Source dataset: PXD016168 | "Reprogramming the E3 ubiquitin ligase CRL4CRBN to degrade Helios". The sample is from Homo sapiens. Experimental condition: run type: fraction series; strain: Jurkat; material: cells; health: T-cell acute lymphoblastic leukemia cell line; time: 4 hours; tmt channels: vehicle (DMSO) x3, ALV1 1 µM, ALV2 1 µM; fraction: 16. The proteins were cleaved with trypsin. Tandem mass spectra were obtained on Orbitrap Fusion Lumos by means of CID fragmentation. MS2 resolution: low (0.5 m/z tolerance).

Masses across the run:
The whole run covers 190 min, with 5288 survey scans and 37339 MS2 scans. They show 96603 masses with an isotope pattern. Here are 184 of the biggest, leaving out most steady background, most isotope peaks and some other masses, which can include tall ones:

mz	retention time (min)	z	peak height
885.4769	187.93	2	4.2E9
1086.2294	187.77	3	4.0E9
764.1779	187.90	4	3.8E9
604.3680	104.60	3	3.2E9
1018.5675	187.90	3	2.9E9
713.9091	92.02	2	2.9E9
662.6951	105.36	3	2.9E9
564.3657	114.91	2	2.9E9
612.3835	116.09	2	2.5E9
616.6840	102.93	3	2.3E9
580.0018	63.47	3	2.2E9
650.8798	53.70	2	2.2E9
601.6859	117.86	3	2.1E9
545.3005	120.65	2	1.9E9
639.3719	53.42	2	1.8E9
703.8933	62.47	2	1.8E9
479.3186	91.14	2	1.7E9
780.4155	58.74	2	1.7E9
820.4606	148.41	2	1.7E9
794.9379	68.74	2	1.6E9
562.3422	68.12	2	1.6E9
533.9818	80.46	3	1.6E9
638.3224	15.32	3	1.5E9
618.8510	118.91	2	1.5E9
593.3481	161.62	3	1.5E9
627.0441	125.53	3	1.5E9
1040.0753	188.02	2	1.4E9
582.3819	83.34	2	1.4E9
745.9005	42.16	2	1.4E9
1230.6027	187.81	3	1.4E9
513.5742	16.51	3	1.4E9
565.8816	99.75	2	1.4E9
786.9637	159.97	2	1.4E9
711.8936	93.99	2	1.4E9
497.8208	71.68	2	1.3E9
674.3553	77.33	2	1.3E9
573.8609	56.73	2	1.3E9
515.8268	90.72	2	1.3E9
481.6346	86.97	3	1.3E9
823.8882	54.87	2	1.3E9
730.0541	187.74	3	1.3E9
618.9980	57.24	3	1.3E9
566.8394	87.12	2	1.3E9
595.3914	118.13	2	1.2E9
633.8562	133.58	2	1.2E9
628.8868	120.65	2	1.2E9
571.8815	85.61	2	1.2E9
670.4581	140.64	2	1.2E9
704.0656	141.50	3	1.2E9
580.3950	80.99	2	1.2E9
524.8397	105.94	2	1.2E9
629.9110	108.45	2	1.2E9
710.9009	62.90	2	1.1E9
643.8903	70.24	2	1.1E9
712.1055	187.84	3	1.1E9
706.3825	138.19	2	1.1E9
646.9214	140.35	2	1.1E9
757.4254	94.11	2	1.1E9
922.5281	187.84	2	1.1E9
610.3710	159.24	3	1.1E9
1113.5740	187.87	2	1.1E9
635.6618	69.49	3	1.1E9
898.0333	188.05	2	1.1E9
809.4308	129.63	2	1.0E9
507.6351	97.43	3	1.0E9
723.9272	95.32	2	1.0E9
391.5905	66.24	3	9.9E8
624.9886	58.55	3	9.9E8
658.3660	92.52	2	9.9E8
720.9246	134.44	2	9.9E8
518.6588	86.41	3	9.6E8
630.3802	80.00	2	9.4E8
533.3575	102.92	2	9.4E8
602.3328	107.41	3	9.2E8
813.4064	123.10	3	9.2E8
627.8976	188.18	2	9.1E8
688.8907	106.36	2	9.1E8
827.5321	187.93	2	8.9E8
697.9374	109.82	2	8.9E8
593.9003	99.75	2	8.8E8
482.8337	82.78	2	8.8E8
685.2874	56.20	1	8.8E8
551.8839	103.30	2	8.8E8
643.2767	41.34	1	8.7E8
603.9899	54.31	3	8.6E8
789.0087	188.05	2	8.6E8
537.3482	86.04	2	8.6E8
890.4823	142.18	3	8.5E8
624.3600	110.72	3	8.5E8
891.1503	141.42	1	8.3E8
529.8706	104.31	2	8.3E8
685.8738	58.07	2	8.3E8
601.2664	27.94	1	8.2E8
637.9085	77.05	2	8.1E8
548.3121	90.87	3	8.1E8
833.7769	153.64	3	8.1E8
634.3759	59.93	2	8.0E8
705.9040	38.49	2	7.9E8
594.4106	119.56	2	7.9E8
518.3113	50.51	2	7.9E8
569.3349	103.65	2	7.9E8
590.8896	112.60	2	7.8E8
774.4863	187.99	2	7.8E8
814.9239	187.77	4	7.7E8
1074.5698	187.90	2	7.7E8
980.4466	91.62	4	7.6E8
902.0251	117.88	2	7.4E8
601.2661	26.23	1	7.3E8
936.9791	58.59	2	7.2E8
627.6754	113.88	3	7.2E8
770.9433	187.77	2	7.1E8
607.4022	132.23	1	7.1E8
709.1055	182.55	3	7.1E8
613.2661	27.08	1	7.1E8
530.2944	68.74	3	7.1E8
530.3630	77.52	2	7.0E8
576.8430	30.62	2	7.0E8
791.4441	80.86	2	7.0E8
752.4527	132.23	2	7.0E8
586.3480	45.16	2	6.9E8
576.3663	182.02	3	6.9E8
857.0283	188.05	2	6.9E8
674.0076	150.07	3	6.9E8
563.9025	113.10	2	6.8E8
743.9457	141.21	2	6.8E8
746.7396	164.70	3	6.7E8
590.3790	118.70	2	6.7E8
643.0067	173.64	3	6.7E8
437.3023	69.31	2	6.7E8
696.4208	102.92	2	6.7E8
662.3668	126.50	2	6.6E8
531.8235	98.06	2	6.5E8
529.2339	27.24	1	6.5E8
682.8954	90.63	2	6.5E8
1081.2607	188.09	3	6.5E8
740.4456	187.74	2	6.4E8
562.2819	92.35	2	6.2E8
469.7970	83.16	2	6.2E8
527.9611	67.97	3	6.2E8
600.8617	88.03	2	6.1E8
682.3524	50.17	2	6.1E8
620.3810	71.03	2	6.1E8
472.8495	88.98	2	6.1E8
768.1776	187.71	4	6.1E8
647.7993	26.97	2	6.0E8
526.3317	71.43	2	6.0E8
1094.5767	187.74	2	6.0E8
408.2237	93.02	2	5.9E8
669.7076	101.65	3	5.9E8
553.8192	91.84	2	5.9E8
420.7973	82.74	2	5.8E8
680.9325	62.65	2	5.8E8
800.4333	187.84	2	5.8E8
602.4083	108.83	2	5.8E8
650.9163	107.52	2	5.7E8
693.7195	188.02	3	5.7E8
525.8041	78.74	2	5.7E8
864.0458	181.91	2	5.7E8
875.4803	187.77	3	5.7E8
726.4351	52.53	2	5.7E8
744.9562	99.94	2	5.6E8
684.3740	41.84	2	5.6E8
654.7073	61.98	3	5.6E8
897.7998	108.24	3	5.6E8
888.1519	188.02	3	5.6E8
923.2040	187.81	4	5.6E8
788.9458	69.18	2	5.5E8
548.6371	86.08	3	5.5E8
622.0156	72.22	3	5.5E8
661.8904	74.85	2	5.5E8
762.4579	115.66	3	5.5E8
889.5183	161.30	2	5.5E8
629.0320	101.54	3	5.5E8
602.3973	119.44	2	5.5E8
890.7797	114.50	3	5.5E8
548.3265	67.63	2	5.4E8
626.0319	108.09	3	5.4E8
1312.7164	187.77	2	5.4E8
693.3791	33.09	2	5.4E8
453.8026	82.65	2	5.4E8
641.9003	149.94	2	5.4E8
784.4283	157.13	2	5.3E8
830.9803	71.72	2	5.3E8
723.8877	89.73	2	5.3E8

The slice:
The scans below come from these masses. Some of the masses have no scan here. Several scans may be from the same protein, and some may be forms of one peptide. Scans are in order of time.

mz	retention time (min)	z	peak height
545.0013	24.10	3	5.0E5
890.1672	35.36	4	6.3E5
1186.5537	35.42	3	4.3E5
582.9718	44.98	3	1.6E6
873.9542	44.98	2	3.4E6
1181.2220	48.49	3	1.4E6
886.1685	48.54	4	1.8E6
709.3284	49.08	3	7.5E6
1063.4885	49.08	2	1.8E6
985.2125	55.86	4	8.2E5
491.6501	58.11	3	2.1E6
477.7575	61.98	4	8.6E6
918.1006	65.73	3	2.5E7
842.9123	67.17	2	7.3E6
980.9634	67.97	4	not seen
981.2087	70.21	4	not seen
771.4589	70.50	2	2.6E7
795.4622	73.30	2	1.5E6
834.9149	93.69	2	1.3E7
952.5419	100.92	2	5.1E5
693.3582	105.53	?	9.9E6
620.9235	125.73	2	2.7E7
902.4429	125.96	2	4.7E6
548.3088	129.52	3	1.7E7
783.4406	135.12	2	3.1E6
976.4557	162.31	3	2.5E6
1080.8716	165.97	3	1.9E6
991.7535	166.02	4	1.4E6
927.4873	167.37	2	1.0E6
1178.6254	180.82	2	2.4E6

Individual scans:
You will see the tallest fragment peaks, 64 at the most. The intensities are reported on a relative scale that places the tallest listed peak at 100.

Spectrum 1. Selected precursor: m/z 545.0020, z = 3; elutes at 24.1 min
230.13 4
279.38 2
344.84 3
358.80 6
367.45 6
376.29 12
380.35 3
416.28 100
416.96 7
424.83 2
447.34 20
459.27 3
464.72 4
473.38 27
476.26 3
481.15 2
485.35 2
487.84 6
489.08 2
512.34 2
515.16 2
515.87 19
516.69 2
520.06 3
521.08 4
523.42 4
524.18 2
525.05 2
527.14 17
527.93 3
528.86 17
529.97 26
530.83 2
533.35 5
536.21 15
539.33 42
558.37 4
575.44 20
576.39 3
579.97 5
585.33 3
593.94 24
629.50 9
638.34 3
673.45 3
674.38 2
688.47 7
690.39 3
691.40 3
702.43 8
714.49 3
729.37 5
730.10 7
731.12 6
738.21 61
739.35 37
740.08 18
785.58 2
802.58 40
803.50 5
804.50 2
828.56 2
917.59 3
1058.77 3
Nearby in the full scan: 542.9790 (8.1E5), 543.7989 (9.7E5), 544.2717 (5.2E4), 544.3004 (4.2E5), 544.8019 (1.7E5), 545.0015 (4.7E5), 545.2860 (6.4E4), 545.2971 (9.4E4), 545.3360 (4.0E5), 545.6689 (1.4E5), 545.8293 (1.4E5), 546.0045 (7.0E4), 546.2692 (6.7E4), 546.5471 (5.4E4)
Putative peptide: [TMT6plex]-K[TMT6plex]EDNIQAK[TMT6plex] (99%)
Source protein: La-related protein 7 (LARP7, Q4G0J3)
What each peak is:
* 344.84 = y4^2
* 358.80 = b2^2
* 376.29 = y1
* 416.28 = b3^2
* 447.34 = y2
* 459.27 = y6^2
* 473.38 = b4^2
* 529.97 = b5^2
* 539.33 = parent-H2O^3
* 558.37 = y3-NH3
* 575.44 = y3
* 576.39 = y3 M+1
* 593.94 = b6^2
* 629.50 = b7^2
* 802.58 = y5
* 917.59 = y6
* 1058.77 = b5

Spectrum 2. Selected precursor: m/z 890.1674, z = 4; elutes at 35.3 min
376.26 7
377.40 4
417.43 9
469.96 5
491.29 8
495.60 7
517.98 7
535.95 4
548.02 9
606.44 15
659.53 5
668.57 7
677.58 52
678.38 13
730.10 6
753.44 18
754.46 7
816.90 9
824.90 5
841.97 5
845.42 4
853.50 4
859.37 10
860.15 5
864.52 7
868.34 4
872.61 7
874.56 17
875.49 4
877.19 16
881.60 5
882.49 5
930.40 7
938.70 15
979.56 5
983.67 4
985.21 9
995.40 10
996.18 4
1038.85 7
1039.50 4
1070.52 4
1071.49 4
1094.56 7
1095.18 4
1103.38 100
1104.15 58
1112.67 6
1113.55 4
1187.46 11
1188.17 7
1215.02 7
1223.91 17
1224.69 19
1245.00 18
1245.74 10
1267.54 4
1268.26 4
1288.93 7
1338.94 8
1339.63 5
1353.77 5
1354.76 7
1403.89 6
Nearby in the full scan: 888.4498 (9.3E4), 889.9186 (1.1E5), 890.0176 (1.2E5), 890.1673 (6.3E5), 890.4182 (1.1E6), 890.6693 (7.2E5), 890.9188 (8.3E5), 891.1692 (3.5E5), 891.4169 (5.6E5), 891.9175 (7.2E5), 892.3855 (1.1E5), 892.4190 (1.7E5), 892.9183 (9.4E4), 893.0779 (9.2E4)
Putative peptide: [TMT6plex]-SSSSTTASSSPSTVIHGANSEPADSTEM[Oxidation]DDK[TMT6plex] (99%)
Source protein: MAP kinase-activating death domain protein (MADD, Q8WXG6)
What each peak is:
* 606.44 = y3
* 677.58 = y10^2
* 753.44 = y4
* 754.46 = y4 M+1
* 864.52 = y5-H2O
* 983.67 = y6
* 995.40 = b19^2
* 1038.85 = b20^2
* 1070.52 = y7
* 1103.38 = b21^2
* 1112.67 = b10
* 1113.55 = b10 M+1
* 1187.46 = b23^2
* 1223.91 = y21^2
* 1245.00 = b24^2
* 1338.94 = b26^2
* 1353.77 = y10

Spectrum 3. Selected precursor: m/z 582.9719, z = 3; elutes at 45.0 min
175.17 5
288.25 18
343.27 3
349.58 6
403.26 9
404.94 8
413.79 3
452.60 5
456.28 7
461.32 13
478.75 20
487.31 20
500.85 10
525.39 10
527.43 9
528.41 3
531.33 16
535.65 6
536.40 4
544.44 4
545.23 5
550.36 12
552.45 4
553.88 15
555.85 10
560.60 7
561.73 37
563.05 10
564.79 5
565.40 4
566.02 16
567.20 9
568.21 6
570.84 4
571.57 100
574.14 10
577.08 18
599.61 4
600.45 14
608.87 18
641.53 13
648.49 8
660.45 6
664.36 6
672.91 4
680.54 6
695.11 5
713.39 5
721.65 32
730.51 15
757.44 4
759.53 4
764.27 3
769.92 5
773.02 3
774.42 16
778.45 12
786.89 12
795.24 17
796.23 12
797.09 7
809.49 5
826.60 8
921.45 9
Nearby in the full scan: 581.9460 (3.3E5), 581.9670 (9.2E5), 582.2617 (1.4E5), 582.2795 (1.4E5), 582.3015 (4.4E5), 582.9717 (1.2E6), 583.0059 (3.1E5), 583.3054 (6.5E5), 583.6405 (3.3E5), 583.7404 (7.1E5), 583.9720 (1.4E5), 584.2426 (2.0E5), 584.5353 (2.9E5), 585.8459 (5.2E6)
Putative peptide: [TMT6plex]-ILANGQM[Oxidation]NEQDIR (99%)
Source protein: Dual specificity mitogen-activated protein kinase kinase 5 (MAP2K5, Q13163)
What each peak is:
* 175.17 = y1
* 288.25 = y2
* 343.27 = b1
* 403.26 = y3
* 413.79 = b6^2
* 456.28 = b2
* 461.32 = y7^2
* 487.31 = b7^2
* 525.39 = y8^2
* 527.43 = b3
* 528.41 = b3 M+1
* 531.33 = y4
* 544.44 = b8^2
* 553.88 = y9^2
* 577.08 = parent-H2O^3
* 608.87 = b9^2
* 641.53 = b4
* 660.45 = y5
* 672.91 = b10^2
* 680.54 = b5-H2O
* 721.65 = b11-H2O^2
* 730.51 = b11^2
* 774.42 = y6
* 786.89 = b12^2
* 826.60 = b6
* 921.45 = y7

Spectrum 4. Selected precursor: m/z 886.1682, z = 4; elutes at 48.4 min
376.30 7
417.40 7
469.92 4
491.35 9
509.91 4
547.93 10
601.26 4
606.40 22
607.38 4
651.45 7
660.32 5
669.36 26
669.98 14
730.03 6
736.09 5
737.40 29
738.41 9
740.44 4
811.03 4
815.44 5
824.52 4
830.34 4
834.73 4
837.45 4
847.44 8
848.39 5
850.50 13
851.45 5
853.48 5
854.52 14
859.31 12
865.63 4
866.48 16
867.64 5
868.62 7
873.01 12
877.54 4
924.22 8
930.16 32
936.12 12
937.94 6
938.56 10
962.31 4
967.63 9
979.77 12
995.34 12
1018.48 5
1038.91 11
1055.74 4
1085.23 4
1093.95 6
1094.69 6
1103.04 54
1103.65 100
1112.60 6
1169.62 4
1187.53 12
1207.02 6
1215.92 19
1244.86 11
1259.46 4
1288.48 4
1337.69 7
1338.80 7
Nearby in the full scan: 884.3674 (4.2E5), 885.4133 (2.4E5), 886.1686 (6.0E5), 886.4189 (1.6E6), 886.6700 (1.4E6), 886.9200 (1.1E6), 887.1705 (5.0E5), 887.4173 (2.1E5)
Relative to scan 2, the neutral mass is about 16.00 Da lighter. Recurring here: that scan's b10, b19^2, b20^2, b21^2, b23^2, b24^2 and y3. Moved by the same mass, divided by the ion's charge: that scan's y4 to 737.40, y10 to 1337.69, y10^2 to 669.36, y21^2 to 1215.92.
Putative peptide: [TMT6plex]-SSSSTTASSSPSTVIHGANSEPADSTEMDDK[TMT6plex] (99%)
Source protein: MAP kinase-activating death domain protein (MADD, Q8WXG6)
What each peak is:
* 491.35 = y2 or b3
* 606.40 = y3
* 607.38 = y3 M+1
* 651.45 = a5
* 669.36 = y10^2
* 737.40 = y4
* 738.41 = y4 M+1
* 866.48 = y5
* 867.64 = y5 M+1
* 937.94 = b18^2
* 938.56 = b8
* 995.34 = b19^2
* 1038.91 = b20^2
* 1103.04 = b21^2
* 1112.60 = b10
* 1169.62 = y8
* 1187.53 = b23^2
* 1215.92 = y21^2
* 1244.86 = b24^2
* 1337.69 = y10

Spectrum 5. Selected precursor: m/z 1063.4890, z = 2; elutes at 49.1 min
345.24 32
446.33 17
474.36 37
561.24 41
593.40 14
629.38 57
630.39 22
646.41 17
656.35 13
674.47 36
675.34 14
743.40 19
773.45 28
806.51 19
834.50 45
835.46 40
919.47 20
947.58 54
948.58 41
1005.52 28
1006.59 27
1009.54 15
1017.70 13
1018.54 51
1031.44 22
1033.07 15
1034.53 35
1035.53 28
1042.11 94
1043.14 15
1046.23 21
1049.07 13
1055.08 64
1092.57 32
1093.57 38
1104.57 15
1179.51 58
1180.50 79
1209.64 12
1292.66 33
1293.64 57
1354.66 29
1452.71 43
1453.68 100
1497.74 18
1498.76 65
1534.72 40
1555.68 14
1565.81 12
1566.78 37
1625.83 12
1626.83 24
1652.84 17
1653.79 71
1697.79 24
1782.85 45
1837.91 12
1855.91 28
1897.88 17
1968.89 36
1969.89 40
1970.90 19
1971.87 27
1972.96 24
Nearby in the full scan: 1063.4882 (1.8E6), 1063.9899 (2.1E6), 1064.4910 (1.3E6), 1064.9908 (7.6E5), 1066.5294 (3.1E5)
Putative peptide: [TMT6plex]-DESLC[Carbamidomethyl]LSSSC[Carbamidomethyl]EGAAGTPR (99%)
Source protein: Putative ATP-dependent DNA helicase DDX11-like protein 8 (DDX11L8, A8MPP1) (or a close relative)
What each peak is:
* 345.24 = b1
* 446.33 = a2
* 474.36 = b2
* 561.24 = b3
* 629.38 = y7
* 630.39 = y7 M+1
* 646.41 = a4
* 656.35 = b4-H2O
* 674.47 = b4
* 675.34 = b4 M+1
* 806.51 = a5
* 834.50 = b5
* 919.47 = a6
* 947.58 = b6
* 948.58 = b6 M+1
* 1005.52 = y10
* 1034.53 = b7
* 1035.53 = b7 M+1
* 1092.57 = y11
* 1104.57 = b8-NH3
* 1179.51 = y12
* 1292.66 = y13
* 1452.71 = y14
* 1497.74 = b11
* 1565.81 = y15
* 1625.83 = b13
* 1652.84 = y16

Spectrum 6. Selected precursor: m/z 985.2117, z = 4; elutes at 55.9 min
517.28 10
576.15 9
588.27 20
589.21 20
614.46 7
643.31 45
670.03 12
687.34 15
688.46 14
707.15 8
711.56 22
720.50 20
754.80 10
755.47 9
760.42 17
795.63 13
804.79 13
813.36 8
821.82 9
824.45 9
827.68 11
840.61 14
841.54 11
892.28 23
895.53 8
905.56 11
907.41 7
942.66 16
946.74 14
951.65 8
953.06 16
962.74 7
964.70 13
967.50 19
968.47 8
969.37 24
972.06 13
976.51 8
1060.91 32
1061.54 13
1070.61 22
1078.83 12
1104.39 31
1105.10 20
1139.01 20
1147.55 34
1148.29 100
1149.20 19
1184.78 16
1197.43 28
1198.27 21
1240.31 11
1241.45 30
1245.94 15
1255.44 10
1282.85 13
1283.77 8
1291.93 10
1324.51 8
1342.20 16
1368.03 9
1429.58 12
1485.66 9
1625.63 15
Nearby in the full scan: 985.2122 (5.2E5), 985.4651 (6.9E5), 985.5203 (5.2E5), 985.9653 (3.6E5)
Putative peptide: [TMT6plex]-AC[Carbamidomethyl]TNGSGSM[Oxidation]GSTTSVSSGTATAATHAAADLGSPSLQHSR selected as M+1 (55%); [TMT6plex]-AC[Carbamidomethyl]TN[Deamidated]GSGSM[Oxidation]GSTTSVSSGTATAATHAAADLGSPSLQHSR (5%); another sequence or form (40%)
Source protein: E3 ubiquitin-protein ligase TRIP12 (TRIP12, Q14669), if the peptide is right
What each peak is (top candidate):
* 824.45 = y7
* 827.68 = y26^3
* 895.53 = y18^2
* 951.65 = y9-NH3
* 1060.91 = y22^2
* 1104.39 = y23^2
* 1147.55 = y24^2
* 1197.43 = y25^2
* 1255.44 = b11
* 1429.58 = a13
* 1485.66 = b30^2
* 1625.63 = b15-H2O

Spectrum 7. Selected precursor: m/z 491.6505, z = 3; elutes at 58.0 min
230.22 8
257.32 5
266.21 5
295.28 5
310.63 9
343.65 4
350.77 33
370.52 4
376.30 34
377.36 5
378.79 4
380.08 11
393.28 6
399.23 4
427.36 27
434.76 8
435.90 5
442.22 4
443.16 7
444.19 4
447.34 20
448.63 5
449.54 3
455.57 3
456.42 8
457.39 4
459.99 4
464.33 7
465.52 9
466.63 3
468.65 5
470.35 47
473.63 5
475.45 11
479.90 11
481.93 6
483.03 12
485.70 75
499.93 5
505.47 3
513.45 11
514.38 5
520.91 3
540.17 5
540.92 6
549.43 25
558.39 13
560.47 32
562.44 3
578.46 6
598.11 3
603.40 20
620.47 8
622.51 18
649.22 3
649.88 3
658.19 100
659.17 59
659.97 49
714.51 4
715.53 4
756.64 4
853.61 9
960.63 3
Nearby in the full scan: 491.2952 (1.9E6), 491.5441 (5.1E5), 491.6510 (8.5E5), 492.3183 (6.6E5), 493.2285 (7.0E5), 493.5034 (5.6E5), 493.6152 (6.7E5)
Putative peptide: [TMT6plex]-YARPPVLAK[TMT6plex] (99%)
Source protein: Putative ATP-dependent DNA helicase DDX11-like protein 8 (DDX11L8, A8MPP1) (or a close relative)
What each peak is:
* 310.63 = b3^2
* 376.30 = y1
* 377.36 = y1 M+1
* 378.79 = y5^2
* 393.28 = b1
* 427.36 = y6^2
* 447.34 = y2
* 464.33 = b2
* 485.70 = parent-H2O^3
* 549.43 = b8^2
* 560.47 = y3
* 603.40 = b3-NH3
* 620.47 = b3
* 756.64 = y5
* 853.61 = y6

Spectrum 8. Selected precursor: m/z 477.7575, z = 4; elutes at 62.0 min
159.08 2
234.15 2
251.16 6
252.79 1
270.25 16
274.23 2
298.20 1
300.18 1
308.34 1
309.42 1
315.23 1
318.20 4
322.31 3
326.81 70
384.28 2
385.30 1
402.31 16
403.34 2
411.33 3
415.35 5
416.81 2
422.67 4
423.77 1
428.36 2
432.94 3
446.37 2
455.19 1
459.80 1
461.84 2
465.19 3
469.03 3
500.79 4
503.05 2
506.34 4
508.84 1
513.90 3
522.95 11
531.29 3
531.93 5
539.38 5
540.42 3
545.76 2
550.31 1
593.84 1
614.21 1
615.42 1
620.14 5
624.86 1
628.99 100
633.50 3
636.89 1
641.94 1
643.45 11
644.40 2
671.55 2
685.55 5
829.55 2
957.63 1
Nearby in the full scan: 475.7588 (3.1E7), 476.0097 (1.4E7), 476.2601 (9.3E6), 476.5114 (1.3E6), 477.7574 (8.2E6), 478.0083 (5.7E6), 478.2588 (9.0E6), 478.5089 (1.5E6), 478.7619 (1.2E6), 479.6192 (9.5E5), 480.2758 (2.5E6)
Putative peptide: [TMT6plex]-LYHWQSPDIHQVR (99%)
Source protein: GDP-fucose protein O-fucosyltransferase 2 (POFUT2, Q9Y2G5)
What each peak is:
* 159.08 = imm. W
* 270.25 = y4^2
* 322.31 = b3^2
* 326.81 = y5^2
* 402.31 = y3
* 403.34 = y3 M+1
* 415.35 = b4^2
* 432.94 = y7^2
* 506.34 = b2
* 513.90 = b6-H2O^2
* 522.95 = b6^2 or y12^3
* 531.29 = y9-H2O^2
* 539.38 = y4
* 628.99 = b8^2
* 633.50 = y10^2
* 643.45 = b3
* 644.40 = b3 M+1
* 685.55 = b9^2

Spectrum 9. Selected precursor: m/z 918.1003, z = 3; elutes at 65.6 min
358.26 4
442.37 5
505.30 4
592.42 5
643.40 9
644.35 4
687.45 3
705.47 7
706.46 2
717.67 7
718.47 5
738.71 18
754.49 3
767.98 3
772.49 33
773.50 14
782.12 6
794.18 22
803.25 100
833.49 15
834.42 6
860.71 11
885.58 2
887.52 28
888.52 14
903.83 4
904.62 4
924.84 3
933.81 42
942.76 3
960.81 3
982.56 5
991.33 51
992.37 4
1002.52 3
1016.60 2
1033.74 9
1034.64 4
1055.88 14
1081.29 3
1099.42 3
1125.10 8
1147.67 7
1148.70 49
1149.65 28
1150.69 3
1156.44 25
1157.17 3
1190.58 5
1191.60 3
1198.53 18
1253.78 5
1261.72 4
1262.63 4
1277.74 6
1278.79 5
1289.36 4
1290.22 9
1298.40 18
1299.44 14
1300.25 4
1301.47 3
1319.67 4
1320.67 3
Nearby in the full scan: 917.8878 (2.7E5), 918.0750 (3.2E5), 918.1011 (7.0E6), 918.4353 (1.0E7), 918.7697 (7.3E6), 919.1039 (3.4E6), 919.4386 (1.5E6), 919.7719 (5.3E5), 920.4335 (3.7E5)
Putative peptide: [TMT6plex]-QFSIQAEDERESTDDESNPLGR (99%)
Source protein: E3 ubiquitin-protein ligase TRIP12 (TRIP12, Q14669)
What each peak is:
* 358.26 = b1
* 442.37 = y4
* 505.30 = b2
* 592.42 = b3
* 643.40 = y6
* 644.35 = y6 M+1
* 687.45 = b4-H2O
* 705.47 = b4
* 706.46 = b4 M+1
* 738.71 = y13^2
* 754.49 = y7-H2O
* 772.49 = y7
* 773.50 = y7 M+1
* 782.12 = b11^2
* 794.18 = y14-H2O^2
* 803.25 = y14^2
* 833.49 = b5
* 834.42 = b5 M+1
* 860.71 = y15^2
* 887.52 = y8
* 888.52 = y8 M+1
* 904.62 = b6
* 933.81 = b14^2
* 991.33 = b15^2
* 1002.52 = y9
* 1016.60 = b7-NH3
* 1033.74 = b7
* 1034.64 = b7 M+1
* 1055.88 = b16^2
* 1081.29 = y19^2
* 1148.70 = b8
* 1149.65 = b8 M+1
* 1156.44 = b18^2
* 1190.58 = y11
* 1191.60 = y11 M+1
* 1198.53 = y21^2
* 1277.74 = b9
* 1278.79 = b9 M+1
* 1319.67 = y12
* 1320.67 = y12 M+1

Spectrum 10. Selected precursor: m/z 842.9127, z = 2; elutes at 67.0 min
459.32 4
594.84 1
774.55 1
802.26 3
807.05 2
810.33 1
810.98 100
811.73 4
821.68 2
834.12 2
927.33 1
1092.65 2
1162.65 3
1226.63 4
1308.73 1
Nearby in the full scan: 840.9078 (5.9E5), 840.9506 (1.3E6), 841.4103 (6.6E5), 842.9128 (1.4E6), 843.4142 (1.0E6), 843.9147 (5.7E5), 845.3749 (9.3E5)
Putative peptide: [TMT6plex]-M[Oxidation]SEGINFSDNLGR (90%)
Source protein: Putative ATP-dependent DNA helicase DDX11-like protein 8 (DDX11L8, A8MPP1) (or a close relative)
What each peak is:
* 459.32 = y4
* 834.12 = parent-H2O^2
* 1092.65 = y10
* 1226.63 = b9
* 1308.73 = y12

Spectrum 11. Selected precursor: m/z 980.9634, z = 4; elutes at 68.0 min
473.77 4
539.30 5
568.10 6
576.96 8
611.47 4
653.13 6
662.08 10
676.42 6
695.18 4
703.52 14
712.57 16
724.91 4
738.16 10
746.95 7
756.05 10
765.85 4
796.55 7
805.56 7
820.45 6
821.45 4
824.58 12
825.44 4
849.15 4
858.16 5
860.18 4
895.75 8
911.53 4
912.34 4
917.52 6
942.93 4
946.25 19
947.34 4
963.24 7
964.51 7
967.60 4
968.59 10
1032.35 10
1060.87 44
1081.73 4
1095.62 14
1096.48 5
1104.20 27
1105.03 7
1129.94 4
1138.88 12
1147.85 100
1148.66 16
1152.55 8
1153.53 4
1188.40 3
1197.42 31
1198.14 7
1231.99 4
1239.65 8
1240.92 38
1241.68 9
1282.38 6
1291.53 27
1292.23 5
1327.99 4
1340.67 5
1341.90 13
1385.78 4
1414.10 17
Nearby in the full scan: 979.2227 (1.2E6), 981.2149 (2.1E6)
Putative peptide: [TMT6plex]-AC[Carbamidomethyl]TNGSGSMGSTTSVSSGTATAATHAAADLGSPSLQHSR (99%)
Source protein: E3 ubiquitin-protein ligase TRIP12 (TRIP12, Q14669)
What each peak is:
* 576.96 = b10^2
* 676.42 = b4
* 820.45 = b6
* 821.45 = b6 M+1
* 824.58 = y7
* 825.44 = y7 M+1
* 911.53 = y8
* 946.25 = y19^2
* 964.51 = b8
* 968.59 = y9
* 1032.35 = y21^2
* 1060.87 = y22^2
* 1081.73 = y10
* 1095.62 = b9
* 1096.48 = b9 M+1
* 1104.20 = y23^2
* 1138.88 = y24-H2O^2
* 1147.85 = y24^2
* 1152.55 = b10
* 1153.53 = b10 M+1
* 1197.42 = y25^2
* 1239.65 = b11
* 1240.92 = y26^2
* 1291.53 = y27^2
* 1292.23 = b26^2
* 1340.67 = b12
* 1341.90 = y28^2
* 1414.10 = y30^2

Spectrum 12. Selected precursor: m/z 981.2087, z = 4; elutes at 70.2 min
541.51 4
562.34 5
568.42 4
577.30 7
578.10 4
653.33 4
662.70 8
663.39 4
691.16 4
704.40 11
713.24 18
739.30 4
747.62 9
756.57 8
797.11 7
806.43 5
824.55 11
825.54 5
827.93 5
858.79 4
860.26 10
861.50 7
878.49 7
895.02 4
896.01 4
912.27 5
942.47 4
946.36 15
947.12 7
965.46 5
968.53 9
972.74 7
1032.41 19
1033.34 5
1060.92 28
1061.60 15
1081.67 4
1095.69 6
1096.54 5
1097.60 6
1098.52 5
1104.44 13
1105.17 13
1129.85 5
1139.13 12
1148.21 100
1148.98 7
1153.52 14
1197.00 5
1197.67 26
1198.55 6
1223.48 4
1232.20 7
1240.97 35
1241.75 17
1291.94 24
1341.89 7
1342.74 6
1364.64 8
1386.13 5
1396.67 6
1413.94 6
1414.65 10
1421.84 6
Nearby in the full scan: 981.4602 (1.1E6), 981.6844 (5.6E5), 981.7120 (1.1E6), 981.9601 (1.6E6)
Relative to scan 11, the neutral mass is about 0.98 Da heavier. The peaks in common include scan 11's y10, y19^2, y21^2, y22^2, y23^2, y26^2, y28^2 and y30^2.
Putative peptide: [TMT6plex]-AC[Carbamidomethyl]TN[Deamidated]GSGSMGSTTSVSSGTATAATHAAADLGSPSLQHSR (70%); another sequence or form (30%)
Source protein: E3 ubiquitin-protein ligase TRIP12 (TRIP12, Q14669), if the peptide is right
What each peak is:
* 562.34 = b3
* 824.55 = y7
* 825.54 = y7 M+1
* 860.26 = y17^2
* 878.49 = b7
* 946.36 = y19^2
* 965.46 = b8
* 968.53 = y9
* 1032.41 = y21^2
* 1060.92 = y22^2
* 1081.67 = y10
* 1104.44 = y23^2
* 1153.52 = b10
* 1240.97 = y26^2
* 1341.89 = y28^2
* 1413.94 = y30^2
* 1414.65 = a13

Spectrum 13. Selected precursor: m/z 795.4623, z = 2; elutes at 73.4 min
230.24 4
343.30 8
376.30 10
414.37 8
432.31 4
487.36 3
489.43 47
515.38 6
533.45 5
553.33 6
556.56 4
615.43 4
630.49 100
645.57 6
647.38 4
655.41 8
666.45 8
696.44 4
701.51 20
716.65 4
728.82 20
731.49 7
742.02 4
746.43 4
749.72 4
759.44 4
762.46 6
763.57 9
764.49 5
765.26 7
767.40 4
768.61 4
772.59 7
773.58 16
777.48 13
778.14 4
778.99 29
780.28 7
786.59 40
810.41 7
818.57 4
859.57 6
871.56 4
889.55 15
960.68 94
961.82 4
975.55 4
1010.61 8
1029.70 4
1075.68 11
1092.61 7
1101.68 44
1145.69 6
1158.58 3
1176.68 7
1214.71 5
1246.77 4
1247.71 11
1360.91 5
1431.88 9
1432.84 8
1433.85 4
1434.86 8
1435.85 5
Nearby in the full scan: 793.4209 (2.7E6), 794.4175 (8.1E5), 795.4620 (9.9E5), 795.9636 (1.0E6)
Putative peptide: [TMT6plex]-LATN[Deamidated]TSAPDLK[TMT6plex] (99%)
Source protein: Microtubule-associated protein 4 (MAP4, P27816)
What each peak is:
* 343.30 = b1
* 376.30 = y1
* 414.37 = b2
* 487.36 = a3
* 489.43 = y2
* 515.38 = b3
* 630.49 = b4
* 701.51 = y4
* 731.49 = b5
* 772.59 = y5
* 786.59 = parent-H2O^2
* 818.57 = b6
* 859.57 = y6
* 871.56 = b7-H2O
* 889.55 = b7
* 960.68 = y7
* 961.82 = y7 M+1
* 1075.68 = y8
* 1101.68 = b9
* 1176.68 = y9
* 1214.71 = b10
* 1247.71 = y10

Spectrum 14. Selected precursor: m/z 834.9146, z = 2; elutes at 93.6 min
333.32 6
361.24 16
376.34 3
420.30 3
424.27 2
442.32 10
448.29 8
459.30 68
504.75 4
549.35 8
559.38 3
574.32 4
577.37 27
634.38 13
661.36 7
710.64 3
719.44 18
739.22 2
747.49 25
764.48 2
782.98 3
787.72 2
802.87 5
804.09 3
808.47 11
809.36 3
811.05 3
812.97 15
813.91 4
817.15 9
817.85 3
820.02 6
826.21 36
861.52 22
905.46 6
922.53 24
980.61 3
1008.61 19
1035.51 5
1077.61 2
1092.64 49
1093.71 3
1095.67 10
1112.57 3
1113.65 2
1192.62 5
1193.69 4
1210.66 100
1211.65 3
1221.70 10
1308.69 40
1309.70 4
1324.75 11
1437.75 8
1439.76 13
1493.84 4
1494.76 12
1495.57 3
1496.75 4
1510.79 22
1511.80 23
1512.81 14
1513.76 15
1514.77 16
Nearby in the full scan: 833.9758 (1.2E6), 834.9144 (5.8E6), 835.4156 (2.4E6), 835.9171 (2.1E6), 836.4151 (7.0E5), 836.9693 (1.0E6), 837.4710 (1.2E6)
Compared with scan 10, the neutral mass is about 16.00 Da lighter. Recurring here: scan 10's y4, y10 and y12. Shifted by that mass: scan 10's b9 to 1210.66.
Putative peptide: [TMT6plex]-MSEGINFSDNLGR (99%)
Source protein: Putative ATP-dependent DNA helicase DDX11-like protein 8 (DDX11L8, A8MPP1) (or a close relative)
What each peak is:
* 333.32 = a1
* 361.24 = b1
* 420.30 = a2
* 442.32 = y4-NH3
* 448.29 = b2
* 459.30 = y4
* 549.35 = a3
* 559.38 = b3-H2O
* 574.32 = y5
* 577.37 = b3
* 634.38 = b4
* 661.36 = y6
* 719.44 = a5
* 747.49 = b5
* 808.47 = y7
* 809.36 = y7 M+1
* 826.21 = parent-H2O^2
* 861.52 = b6
* 905.46 = y8-NH3
* 922.53 = y8
* 980.61 = a7
* 1008.61 = b7
* 1035.51 = y9
* 1077.61 = b8-H2O
* 1092.64 = y10
* 1093.71 = y10 M+1
* 1095.67 = b8
* 1192.62 = b9-H2O
* 1210.66 = b9
* 1211.65 = b9 M+1
* 1221.70 = y11
* 1308.69 = y12
* 1309.70 = y12 M+1
* 1324.75 = b10
* 1437.75 = b11
* 1494.76 = b12
* 1495.57 = b12 M+1

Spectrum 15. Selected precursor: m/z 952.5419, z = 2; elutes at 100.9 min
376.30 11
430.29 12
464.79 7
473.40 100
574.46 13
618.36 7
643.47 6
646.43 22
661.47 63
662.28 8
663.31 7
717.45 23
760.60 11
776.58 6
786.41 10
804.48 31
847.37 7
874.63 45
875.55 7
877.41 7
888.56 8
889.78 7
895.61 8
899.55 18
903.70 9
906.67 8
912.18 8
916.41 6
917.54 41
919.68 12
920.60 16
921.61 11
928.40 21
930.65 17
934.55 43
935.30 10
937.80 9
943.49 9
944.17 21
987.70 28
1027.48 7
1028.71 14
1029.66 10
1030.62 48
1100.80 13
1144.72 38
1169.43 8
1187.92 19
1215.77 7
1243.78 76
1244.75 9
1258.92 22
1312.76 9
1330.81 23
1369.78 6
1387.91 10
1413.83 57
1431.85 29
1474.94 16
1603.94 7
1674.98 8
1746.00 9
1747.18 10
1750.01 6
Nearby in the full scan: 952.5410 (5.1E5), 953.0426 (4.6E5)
Putative peptide: [TMT6plex]-AESEASLLNVSTPK[TMT6plex] (99%)
Source protein: ATPase family AAA domain-containing protein 5 (ATAD5, Q96QE3)
What each peak is:
* 376.30 = y1
* 430.29 = b2
* 473.40 = y2
* 574.46 = y3
* 618.36 = a4
* 643.47 = y4-H2O
* 646.43 = b4
* 661.47 = y4
* 662.28 = y4 M+1
* 717.45 = b5
* 760.60 = y5
* 776.58 = a6
* 786.41 = b6-H2O
* 804.48 = b6
* 874.63 = y6
* 875.55 = y6 M+1
* 899.55 = b7-H2O
* 917.54 = b7
* 943.49 = parent-H2O^2
* 987.70 = y7
* 1030.62 = b8
* 1100.80 = y8
* 1144.72 = b9
* 1187.92 = y9
* 1215.77 = a10
* 1243.78 = b10
* 1244.75 = b10 M+1
* 1258.92 = y10
* 1312.76 = b11-H2O
* 1330.81 = b11
* 1369.78 = y11-H2O
* 1387.91 = y11
* 1413.83 = b12-H2O
* 1431.85 = b12
* 1474.94 = y12
* 1603.94 = y13

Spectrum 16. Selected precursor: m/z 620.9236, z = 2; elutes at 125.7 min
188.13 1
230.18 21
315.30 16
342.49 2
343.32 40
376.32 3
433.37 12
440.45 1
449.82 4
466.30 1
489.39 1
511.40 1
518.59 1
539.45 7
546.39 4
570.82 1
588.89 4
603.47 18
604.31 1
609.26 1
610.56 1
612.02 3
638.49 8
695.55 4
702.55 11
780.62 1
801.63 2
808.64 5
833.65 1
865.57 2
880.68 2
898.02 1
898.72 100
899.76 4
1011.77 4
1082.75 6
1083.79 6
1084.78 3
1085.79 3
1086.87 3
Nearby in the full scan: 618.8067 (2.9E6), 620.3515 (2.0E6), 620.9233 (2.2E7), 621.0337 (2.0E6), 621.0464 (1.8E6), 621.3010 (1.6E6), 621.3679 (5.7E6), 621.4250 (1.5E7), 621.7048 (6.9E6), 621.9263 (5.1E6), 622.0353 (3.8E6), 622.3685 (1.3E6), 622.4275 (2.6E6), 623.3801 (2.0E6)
Putative peptide: [TMT6plex]-LPVVGIGK[TMT6plex] (99%)
Source protein: tRNA:m(4)X modification enzyme TRM13 homolog (TRMT13, Q9NUP7)
What each peak is:
* 315.30 = a1
* 343.32 = b1
* 376.32 = y1
* 433.37 = y2
* 449.82 = y7^2
* 511.40 = a3
* 539.45 = b3
* 546.39 = y3
* 603.47 = y4
* 604.31 = y4 M+1
* 612.02 = parent-H2O^2
* 638.49 = b4
* 695.55 = b5
* 702.55 = y5
* 808.64 = b6
* 898.72 = y7
* 899.76 = y7 M+1

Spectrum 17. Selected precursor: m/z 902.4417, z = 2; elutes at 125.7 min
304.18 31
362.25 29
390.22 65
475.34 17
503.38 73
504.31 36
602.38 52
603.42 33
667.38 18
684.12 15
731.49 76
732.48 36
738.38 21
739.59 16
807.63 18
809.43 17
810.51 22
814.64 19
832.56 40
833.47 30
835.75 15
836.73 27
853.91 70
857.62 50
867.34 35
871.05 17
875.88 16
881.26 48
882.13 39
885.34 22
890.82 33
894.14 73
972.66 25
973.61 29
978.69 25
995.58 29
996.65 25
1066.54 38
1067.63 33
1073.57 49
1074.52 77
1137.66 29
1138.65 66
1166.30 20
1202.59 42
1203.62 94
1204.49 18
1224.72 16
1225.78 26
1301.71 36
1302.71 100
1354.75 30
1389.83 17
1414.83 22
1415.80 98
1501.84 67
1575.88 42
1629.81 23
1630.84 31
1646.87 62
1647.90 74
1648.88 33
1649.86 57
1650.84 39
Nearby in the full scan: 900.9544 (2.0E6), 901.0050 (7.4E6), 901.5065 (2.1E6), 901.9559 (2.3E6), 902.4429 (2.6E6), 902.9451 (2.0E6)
Putative peptide: [TMT6plex]-C[Carbamidomethyl]LVETYAASFEER (99%)
Source protein: tRNA:m(4)X modification enzyme TRM13 homolog (TRMT13, Q9NUP7)
What each peak is:
* 304.18 = y2
* 362.25 = a1
* 390.22 = b1
* 475.34 = a2
* 503.38 = b2
* 602.38 = b3
* 667.38 = y5
* 731.49 = b4
* 732.48 = b4 M+1
* 738.38 = y6
* 809.43 = y7
* 814.64 = b5-H2O
* 832.56 = b5
* 972.66 = y8
* 995.58 = b6
* 1066.54 = b7
* 1073.57 = y9
* 1137.66 = b8
* 1202.59 = y10
* 1224.72 = b9
* 1301.71 = y11
* 1414.83 = y12
* 1629.81 = b12

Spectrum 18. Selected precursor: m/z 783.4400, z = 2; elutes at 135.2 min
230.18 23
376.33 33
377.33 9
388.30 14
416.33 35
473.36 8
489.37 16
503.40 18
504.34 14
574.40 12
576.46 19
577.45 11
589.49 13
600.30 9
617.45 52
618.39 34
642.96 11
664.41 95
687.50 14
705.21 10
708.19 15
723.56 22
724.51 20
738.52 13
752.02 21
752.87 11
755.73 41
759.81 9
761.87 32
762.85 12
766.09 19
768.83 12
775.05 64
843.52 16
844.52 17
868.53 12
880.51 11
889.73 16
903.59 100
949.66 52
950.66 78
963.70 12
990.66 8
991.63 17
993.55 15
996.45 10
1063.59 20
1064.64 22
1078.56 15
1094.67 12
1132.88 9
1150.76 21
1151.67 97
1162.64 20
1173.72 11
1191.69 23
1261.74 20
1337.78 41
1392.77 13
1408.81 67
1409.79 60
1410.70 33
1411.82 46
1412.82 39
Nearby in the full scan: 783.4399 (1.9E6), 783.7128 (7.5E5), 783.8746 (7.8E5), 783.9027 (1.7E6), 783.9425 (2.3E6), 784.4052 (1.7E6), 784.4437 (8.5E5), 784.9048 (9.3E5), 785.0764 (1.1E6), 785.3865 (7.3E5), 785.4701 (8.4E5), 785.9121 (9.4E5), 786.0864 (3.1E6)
Putative peptide: [TMT6plex]-WSNPEFSLK[TMT6plex] (99%)
Source protein: ATPase family AAA domain-containing protein 5 (ATAD5, Q96QE3)
What each peak is:
* 376.33 = y1
* 377.33 = y1 M+1
* 388.30 = a1
* 416.33 = b1
* 489.37 = y2
* 503.40 = b2
* 576.46 = y3
* 589.49 = a3
* 600.30 = b3-NH3
* 617.45 = b3
* 723.56 = y4
* 843.52 = b5
* 949.66 = y6
* 990.66 = b6
* 1063.59 = y7
* 1150.76 = y8
* 1173.72 = b8-NH3

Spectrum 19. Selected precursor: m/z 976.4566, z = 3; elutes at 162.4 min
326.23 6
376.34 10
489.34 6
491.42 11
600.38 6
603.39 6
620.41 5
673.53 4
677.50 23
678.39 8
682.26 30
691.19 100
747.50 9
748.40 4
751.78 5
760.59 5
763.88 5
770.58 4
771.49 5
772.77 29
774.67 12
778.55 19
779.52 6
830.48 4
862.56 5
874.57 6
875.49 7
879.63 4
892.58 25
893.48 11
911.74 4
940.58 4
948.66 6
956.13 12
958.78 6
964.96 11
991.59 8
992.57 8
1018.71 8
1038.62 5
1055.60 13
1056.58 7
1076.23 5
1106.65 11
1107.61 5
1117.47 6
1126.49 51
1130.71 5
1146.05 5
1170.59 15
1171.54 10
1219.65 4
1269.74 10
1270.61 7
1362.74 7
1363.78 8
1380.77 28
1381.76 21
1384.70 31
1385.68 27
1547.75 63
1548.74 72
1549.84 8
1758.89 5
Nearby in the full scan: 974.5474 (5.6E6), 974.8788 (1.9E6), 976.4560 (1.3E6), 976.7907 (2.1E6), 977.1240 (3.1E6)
Putative peptide: [TMT6plex]-QELFDEDYDYPLDYNTGEDK[TMT6plex] (99%)
Source protein: SUN domain-containing ossification factor (SUCO, Q9UBS9)
What each peak is:
* 376.34 = y1
* 491.42 = y2
* 600.38 = b3
* 603.39 = y3-NH3
* 620.41 = y3
* 677.50 = y4
* 678.39 = y4 M+1
* 682.26 = y10-H2O^2 or y10-NH3^2
* 691.19 = y10^2
* 747.50 = b4
* 748.40 = b4 M+1
* 772.77 = y11^2
* 774.67 = b10^2
* 778.55 = y5
* 779.52 = y5 M+1
* 862.56 = b5
* 874.57 = y6-H2O
* 875.49 = y6-NH3
* 879.63 = b12^2
* 892.58 = y6
* 893.48 = y6 M+1
* 911.74 = y13^2
* 991.59 = b6
* 1018.71 = b14^2
* 1038.62 = y7-NH3
* 1055.60 = y7
* 1056.58 = y7 M+1
* 1106.65 = b7
* 1107.61 = b7 M+1
* 1126.49 = b16^2
* 1170.59 = y8
* 1171.54 = y8 M+1
* 1269.74 = b8
* 1270.61 = b8 M+1
* 1362.74 = y10-H2O
* 1363.78 = y10-NH3
* 1380.77 = y10
* 1381.76 = y10 M+1
* 1384.70 = b9
* 1385.68 = b9 M+1
* 1547.75 = b10
* 1548.74 = b10 M+1

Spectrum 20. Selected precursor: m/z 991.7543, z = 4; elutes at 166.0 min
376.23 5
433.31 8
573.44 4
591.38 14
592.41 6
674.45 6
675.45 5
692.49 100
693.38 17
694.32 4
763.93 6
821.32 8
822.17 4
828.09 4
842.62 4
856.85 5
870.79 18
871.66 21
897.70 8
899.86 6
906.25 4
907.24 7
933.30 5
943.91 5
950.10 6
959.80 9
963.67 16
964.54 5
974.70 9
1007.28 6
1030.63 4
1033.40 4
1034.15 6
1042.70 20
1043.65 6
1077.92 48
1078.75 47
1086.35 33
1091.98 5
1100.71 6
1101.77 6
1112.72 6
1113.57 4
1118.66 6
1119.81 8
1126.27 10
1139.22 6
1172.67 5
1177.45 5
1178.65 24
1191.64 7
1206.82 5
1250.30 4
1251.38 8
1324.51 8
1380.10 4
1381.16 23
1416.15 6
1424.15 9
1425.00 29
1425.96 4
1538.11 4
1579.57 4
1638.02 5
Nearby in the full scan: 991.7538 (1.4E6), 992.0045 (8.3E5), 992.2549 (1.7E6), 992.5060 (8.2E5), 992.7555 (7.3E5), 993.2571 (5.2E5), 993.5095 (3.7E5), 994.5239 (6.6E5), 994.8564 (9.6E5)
Putative peptide: [TMT6plex]-GISEDSHLESLQDVGQSAAPTFM[Oxidation]ISPETVTGTGK[TMT6plex] (90%)
Source protein: Microtubule-associated protein 4 (MAP4, P27816)
What each peak is:
* 376.23 = y1
* 433.31 = y2
* 573.44 = y4-H2O
* 591.38 = y4
* 592.41 = y4 M+1
* 674.45 = y5-H2O
* 692.49 = y5
* 693.38 = y5 M+1
* 870.79 = b14^2
* 1077.92 = b19^2
* 1100.71 = y9-H2O
* 1118.66 = y9
* 1126.27 = b20^2
* 1250.30 = b22^2
* 1380.10 = b24^2
* 1424.15 = b25^2

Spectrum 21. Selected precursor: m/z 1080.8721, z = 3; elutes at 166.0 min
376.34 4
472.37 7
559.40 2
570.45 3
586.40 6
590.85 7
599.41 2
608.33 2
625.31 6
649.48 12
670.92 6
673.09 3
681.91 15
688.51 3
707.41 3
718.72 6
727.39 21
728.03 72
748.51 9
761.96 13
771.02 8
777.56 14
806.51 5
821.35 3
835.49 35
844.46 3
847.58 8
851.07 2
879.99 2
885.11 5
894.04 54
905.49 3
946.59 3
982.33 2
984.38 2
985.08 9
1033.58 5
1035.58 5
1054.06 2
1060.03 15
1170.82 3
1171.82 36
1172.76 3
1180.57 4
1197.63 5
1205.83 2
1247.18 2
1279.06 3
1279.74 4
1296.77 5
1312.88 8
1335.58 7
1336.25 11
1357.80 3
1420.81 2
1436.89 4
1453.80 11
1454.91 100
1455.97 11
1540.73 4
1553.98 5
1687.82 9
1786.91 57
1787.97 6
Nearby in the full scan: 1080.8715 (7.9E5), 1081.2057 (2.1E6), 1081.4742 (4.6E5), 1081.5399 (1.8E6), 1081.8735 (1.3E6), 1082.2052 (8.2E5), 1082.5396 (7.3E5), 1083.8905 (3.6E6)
Putative peptide: [TMT6plex]-EISEGC[Carbamidomethyl]QM[Oxidation]C[Carbamidomethyl]LSFVPGEPQVVVGTDK[TMT6plex] (99%)
Source protein: Chromosome-associated kinesin KIF4A (KIF4A, O95239)
What each peak is:
* 376.34 = y1
* 472.37 = b2
* 559.40 = b3
* 586.40 = y9^2
* 649.48 = y4
* 688.51 = b4
* 727.39 = b5-H2O or b10^2
* 728.03 = y12^2
* 748.51 = y5
* 761.96 = b11-H2O^2
* 777.56 = y13^2
* 835.49 = b12-H2O^2
* 844.46 = b12^2
* 847.58 = y6
* 851.07 = y14^2
* 885.11 = b13-H2O^2
* 894.04 = b13^2
* 905.49 = b6
* 946.59 = y7
* 1033.58 = b7
* 1035.58 = b16^2
* 1171.82 = y9
* 1172.76 = y9 M+1
* 1180.57 = b8
* 1197.63 = b19^2
* 1247.18 = b20^2
* 1296.77 = b21^2
* 1357.80 = y11
* 1436.89 = y12-H2O
* 1453.80 = b10
* 1454.91 = y12
* 1455.97 = y12 M+1
* 1540.73 = b11
* 1553.98 = y13
* 1687.82 = b12
* 1786.91 = b13

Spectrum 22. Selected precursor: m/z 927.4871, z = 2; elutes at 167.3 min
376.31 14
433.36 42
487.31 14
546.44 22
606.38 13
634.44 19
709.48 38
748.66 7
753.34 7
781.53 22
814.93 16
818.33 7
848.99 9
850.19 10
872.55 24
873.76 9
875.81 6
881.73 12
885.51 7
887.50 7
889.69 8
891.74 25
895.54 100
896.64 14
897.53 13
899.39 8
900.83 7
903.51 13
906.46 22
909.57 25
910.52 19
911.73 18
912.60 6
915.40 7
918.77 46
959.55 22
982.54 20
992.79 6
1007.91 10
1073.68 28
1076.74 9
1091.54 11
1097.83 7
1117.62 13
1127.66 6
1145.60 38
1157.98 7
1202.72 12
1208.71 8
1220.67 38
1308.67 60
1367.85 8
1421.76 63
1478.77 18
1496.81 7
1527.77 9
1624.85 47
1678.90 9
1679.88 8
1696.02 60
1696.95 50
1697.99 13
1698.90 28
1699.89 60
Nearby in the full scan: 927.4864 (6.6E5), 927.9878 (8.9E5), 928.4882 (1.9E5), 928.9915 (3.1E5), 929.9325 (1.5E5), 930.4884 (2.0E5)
Putative peptide: [TMT6plex]-PC[Carbamidomethyl]FFNSYYIGK[TMT6plex] (99%)
Source protein: ATPase family AAA domain-containing protein 5 (ATAD5, Q96QE3)
What each peak is:
* 376.31 = y1
* 433.36 = y2
* 487.31 = b2
* 546.44 = y3
* 606.38 = a3
* 634.44 = b3
* 709.48 = y4
* 753.34 = a4
* 781.53 = b4
* 872.55 = y5
* 895.54 = b5
* 896.64 = b5 M+1
* 918.77 = parent-H2O^2
* 959.55 = y6
* 982.54 = b6
* 1073.68 = y7
* 1117.62 = a7
* 1127.66 = b7-H2O
* 1145.60 = b7
* 1202.72 = y8-H2O
* 1220.67 = y8
* 1308.67 = b8
* 1367.85 = y9
* 1421.76 = b9
* 1478.77 = b10
* 1527.77 = y10

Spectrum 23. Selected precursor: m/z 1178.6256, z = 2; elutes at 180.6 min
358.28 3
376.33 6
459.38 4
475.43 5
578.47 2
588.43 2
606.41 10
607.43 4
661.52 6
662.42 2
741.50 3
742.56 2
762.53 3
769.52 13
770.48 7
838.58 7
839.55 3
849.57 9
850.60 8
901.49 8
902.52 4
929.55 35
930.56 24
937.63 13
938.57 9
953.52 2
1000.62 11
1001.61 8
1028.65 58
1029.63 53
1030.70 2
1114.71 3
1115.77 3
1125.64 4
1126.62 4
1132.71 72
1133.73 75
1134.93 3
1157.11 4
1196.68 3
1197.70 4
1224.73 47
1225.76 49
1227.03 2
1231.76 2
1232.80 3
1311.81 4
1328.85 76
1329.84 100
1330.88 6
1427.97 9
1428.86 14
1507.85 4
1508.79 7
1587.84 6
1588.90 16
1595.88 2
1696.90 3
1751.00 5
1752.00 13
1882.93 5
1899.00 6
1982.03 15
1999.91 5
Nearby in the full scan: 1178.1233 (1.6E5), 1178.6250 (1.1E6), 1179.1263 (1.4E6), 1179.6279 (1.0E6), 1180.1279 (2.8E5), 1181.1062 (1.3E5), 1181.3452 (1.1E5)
Putative peptide: [TMT6plex]-QTFYC[Carbamidomethyl]VPVPGESTWVK[TMT6plex] (99%)
Source protein: Mini-chromosome maintenance complex-binding protein (MCMBP, Q9BTE3)
What each peak is:
* 358.28 = b1
* 376.33 = y1
* 459.38 = b2
* 475.43 = y2
* 578.47 = a3
* 588.43 = b3-H2O
* 606.41 = b3
* 607.43 = b3 M+1
* 661.52 = y3
* 662.42 = y3 M+1
* 741.50 = a4
* 762.53 = y4
* 769.52 = b4
* 770.48 = b4 M+1
* 849.57 = y5
* 901.49 = a5
* 929.55 = b5
* 930.56 = b5 M+1
* 1000.62 = a6
* 1028.65 = b6
* 1114.71 = y8-H2O
* 1115.77 = y8-NH3
* 1125.64 = b7
* 1126.62 = b7 M+1
* 1132.71 = y8
* 1196.68 = a8
* 1224.73 = b8
* 1231.76 = y9
* 1311.81 = y10-NH3
* 1328.85 = y10
* 1427.97 = y11
* 1507.85 = b11
* 1587.84 = y12
* 1751.00 = y13
* 1982.03 = y15-NH3

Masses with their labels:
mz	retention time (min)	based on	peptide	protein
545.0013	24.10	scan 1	[TMT6plex]-K[TMT6plex]EDNIQAK[TMT6plex]	LARP7
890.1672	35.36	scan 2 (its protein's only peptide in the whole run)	[TMT6plex]-SSSSTTASSSPSTVIHGANSEPADSTEM[Oxidation]DDK[TMT6plex]	MADD (rests on one peptide)
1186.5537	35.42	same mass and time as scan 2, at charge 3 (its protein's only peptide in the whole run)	[TMT6plex]-SSSSTTASSSPSTVIHGANSEPADSTEM[Oxidation]DDK[TMT6plex]	MADD (rests on one peptide)
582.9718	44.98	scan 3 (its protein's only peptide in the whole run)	[TMT6plex]-ILANGQM[Oxidation]NEQDIR	MAP2K5 (rests on one peptide)
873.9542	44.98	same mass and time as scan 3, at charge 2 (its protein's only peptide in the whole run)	[TMT6plex]-ILANGQM[Oxidation]NEQDIR	MAP2K5 (rests on one peptide)
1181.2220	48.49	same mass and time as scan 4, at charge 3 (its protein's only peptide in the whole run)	[TMT6plex]-SSSSTTASSSPSTVIHGANSEPADSTEMDDK[TMT6plex]	MADD (rests on one peptide)
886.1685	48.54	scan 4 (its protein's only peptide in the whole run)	[TMT6plex]-SSSSTTASSSPSTVIHGANSEPADSTEMDDK[TMT6plex]	MADD (rests on one peptide)
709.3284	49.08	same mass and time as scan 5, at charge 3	[TMT6plex]-DESLC[Carbamidomethyl]LSSSC[Carbamidomethyl]EGAAGTPR	DDX11L8 (or a close relative)
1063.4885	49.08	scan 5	[TMT6plex]-DESLC[Carbamidomethyl]LSSSC[Carbamidomethyl]EGAAGTPR	DDX11L8 (or a close relative)
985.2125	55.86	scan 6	[TMT6plex]-AC[Carbamidomethyl]TNGSGSM[Oxidation]GSTTSVSSGTATAATHAAADLGSPSLQHSR selected as M+1 (uncertain)	TRIP12, if the peptide is right
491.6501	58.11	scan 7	[TMT6plex]-YARPPVLAK[TMT6plex]	DDX11L8 (or a close relative)
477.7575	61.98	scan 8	[TMT6plex]-LYHWQSPDIHQVR	POFUT2
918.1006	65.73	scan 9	[TMT6plex]-QFSIQAEDERESTDDESNPLGR	TRIP12
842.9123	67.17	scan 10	[TMT6plex]-M[Oxidation]SEGINFSDNLGR	DDX11L8 (or a close relative)
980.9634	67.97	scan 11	[TMT6plex]-AC[Carbamidomethyl]TNGSGSMGSTTSVSSGTATAATHAAADLGSPSLQHSR	TRIP12
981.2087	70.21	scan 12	[TMT6plex]-AC[Carbamidomethyl]TN[Deamidated]GSGSMGSTTSVSSGTATAATHAAADLGSPSLQHSR (uncertain)	TRIP12, if the peptide is right
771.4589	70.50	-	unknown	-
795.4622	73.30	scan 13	[TMT6plex]-LATN[Deamidated]TSAPDLK[TMT6plex]	MAP4
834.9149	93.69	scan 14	[TMT6plex]-MSEGINFSDNLGR	DDX11L8 (or a close relative)
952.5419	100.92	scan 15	[TMT6plex]-AESEASLLNVSTPK[TMT6plex]	ATAD5
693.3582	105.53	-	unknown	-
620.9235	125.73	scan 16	[TMT6plex]-LPVVGIGK[TMT6plex]	TRMT13
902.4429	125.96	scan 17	[TMT6plex]-C[Carbamidomethyl]LVETYAASFEER	TRMT13
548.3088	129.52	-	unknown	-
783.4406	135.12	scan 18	[TMT6plex]-WSNPEFSLK[TMT6plex]	ATAD5
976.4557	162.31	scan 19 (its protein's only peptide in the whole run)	[TMT6plex]-QELFDEDYDYPLDYNTGEDK[TMT6plex]	SUCO (rests on one peptide)
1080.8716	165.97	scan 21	[TMT6plex]-EISEGC[Carbamidomethyl]QM[Oxidation]C[Carbamidomethyl]LSFVPGEPQVVVGTDK[TMT6plex]	KIF4A
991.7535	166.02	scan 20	[TMT6plex]-GISEDSHLESLQDVGQSAAPTFM[Oxidation]ISPETVTGTGK[TMT6plex]	MAP4
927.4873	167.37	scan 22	[TMT6plex]-PC[Carbamidomethyl]FFNSYYIGK[TMT6plex]	ATAD5
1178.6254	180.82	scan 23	[TMT6plex]-QTFYC[Carbamidomethyl]VPVPGESTWVK[TMT6plex]	MCMBP

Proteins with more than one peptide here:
- Scans 5, 7, 10 and 14: 3 peptides of Putative ATP-dependent DNA helicase DDX11-like protein 8 (DDX11L8, A8MPP1). These scans cover residues 89-106, 780-792 and 866-874 of its 907 residues. Each could also come from a close relative.
- Scans 9 and 11: 2 peptides of E3 ubiquitin-protein ligase TRIP12 (TRIP12, Q14669). These scans cover residues 946-984 and 1365-1386 of its 1992 residues. Scans 6 and 12 may belong here too.
- Scans 13 and 20: 2 peptides of Microtubule-associated protein 4 (MAP4, P27816). These scans cover residues 600-633 and 923-933 of its 1152 residues.
- Scans 15, 18 and 22: 3 peptides of ATPase family AAA domain-containing protein 5 (ATAD5, Q96QE3). These scans cover residues 579-592, 953-961 and 1190-1200 of its 1844 residues.
- Scans 16 and 17: 2 peptides of tRNA:m(4)X modification enzyme TRM13 homolog (TRMT13, Q9NUP7). These scans cover residues 258-265 and 278-290 of its 481 residues.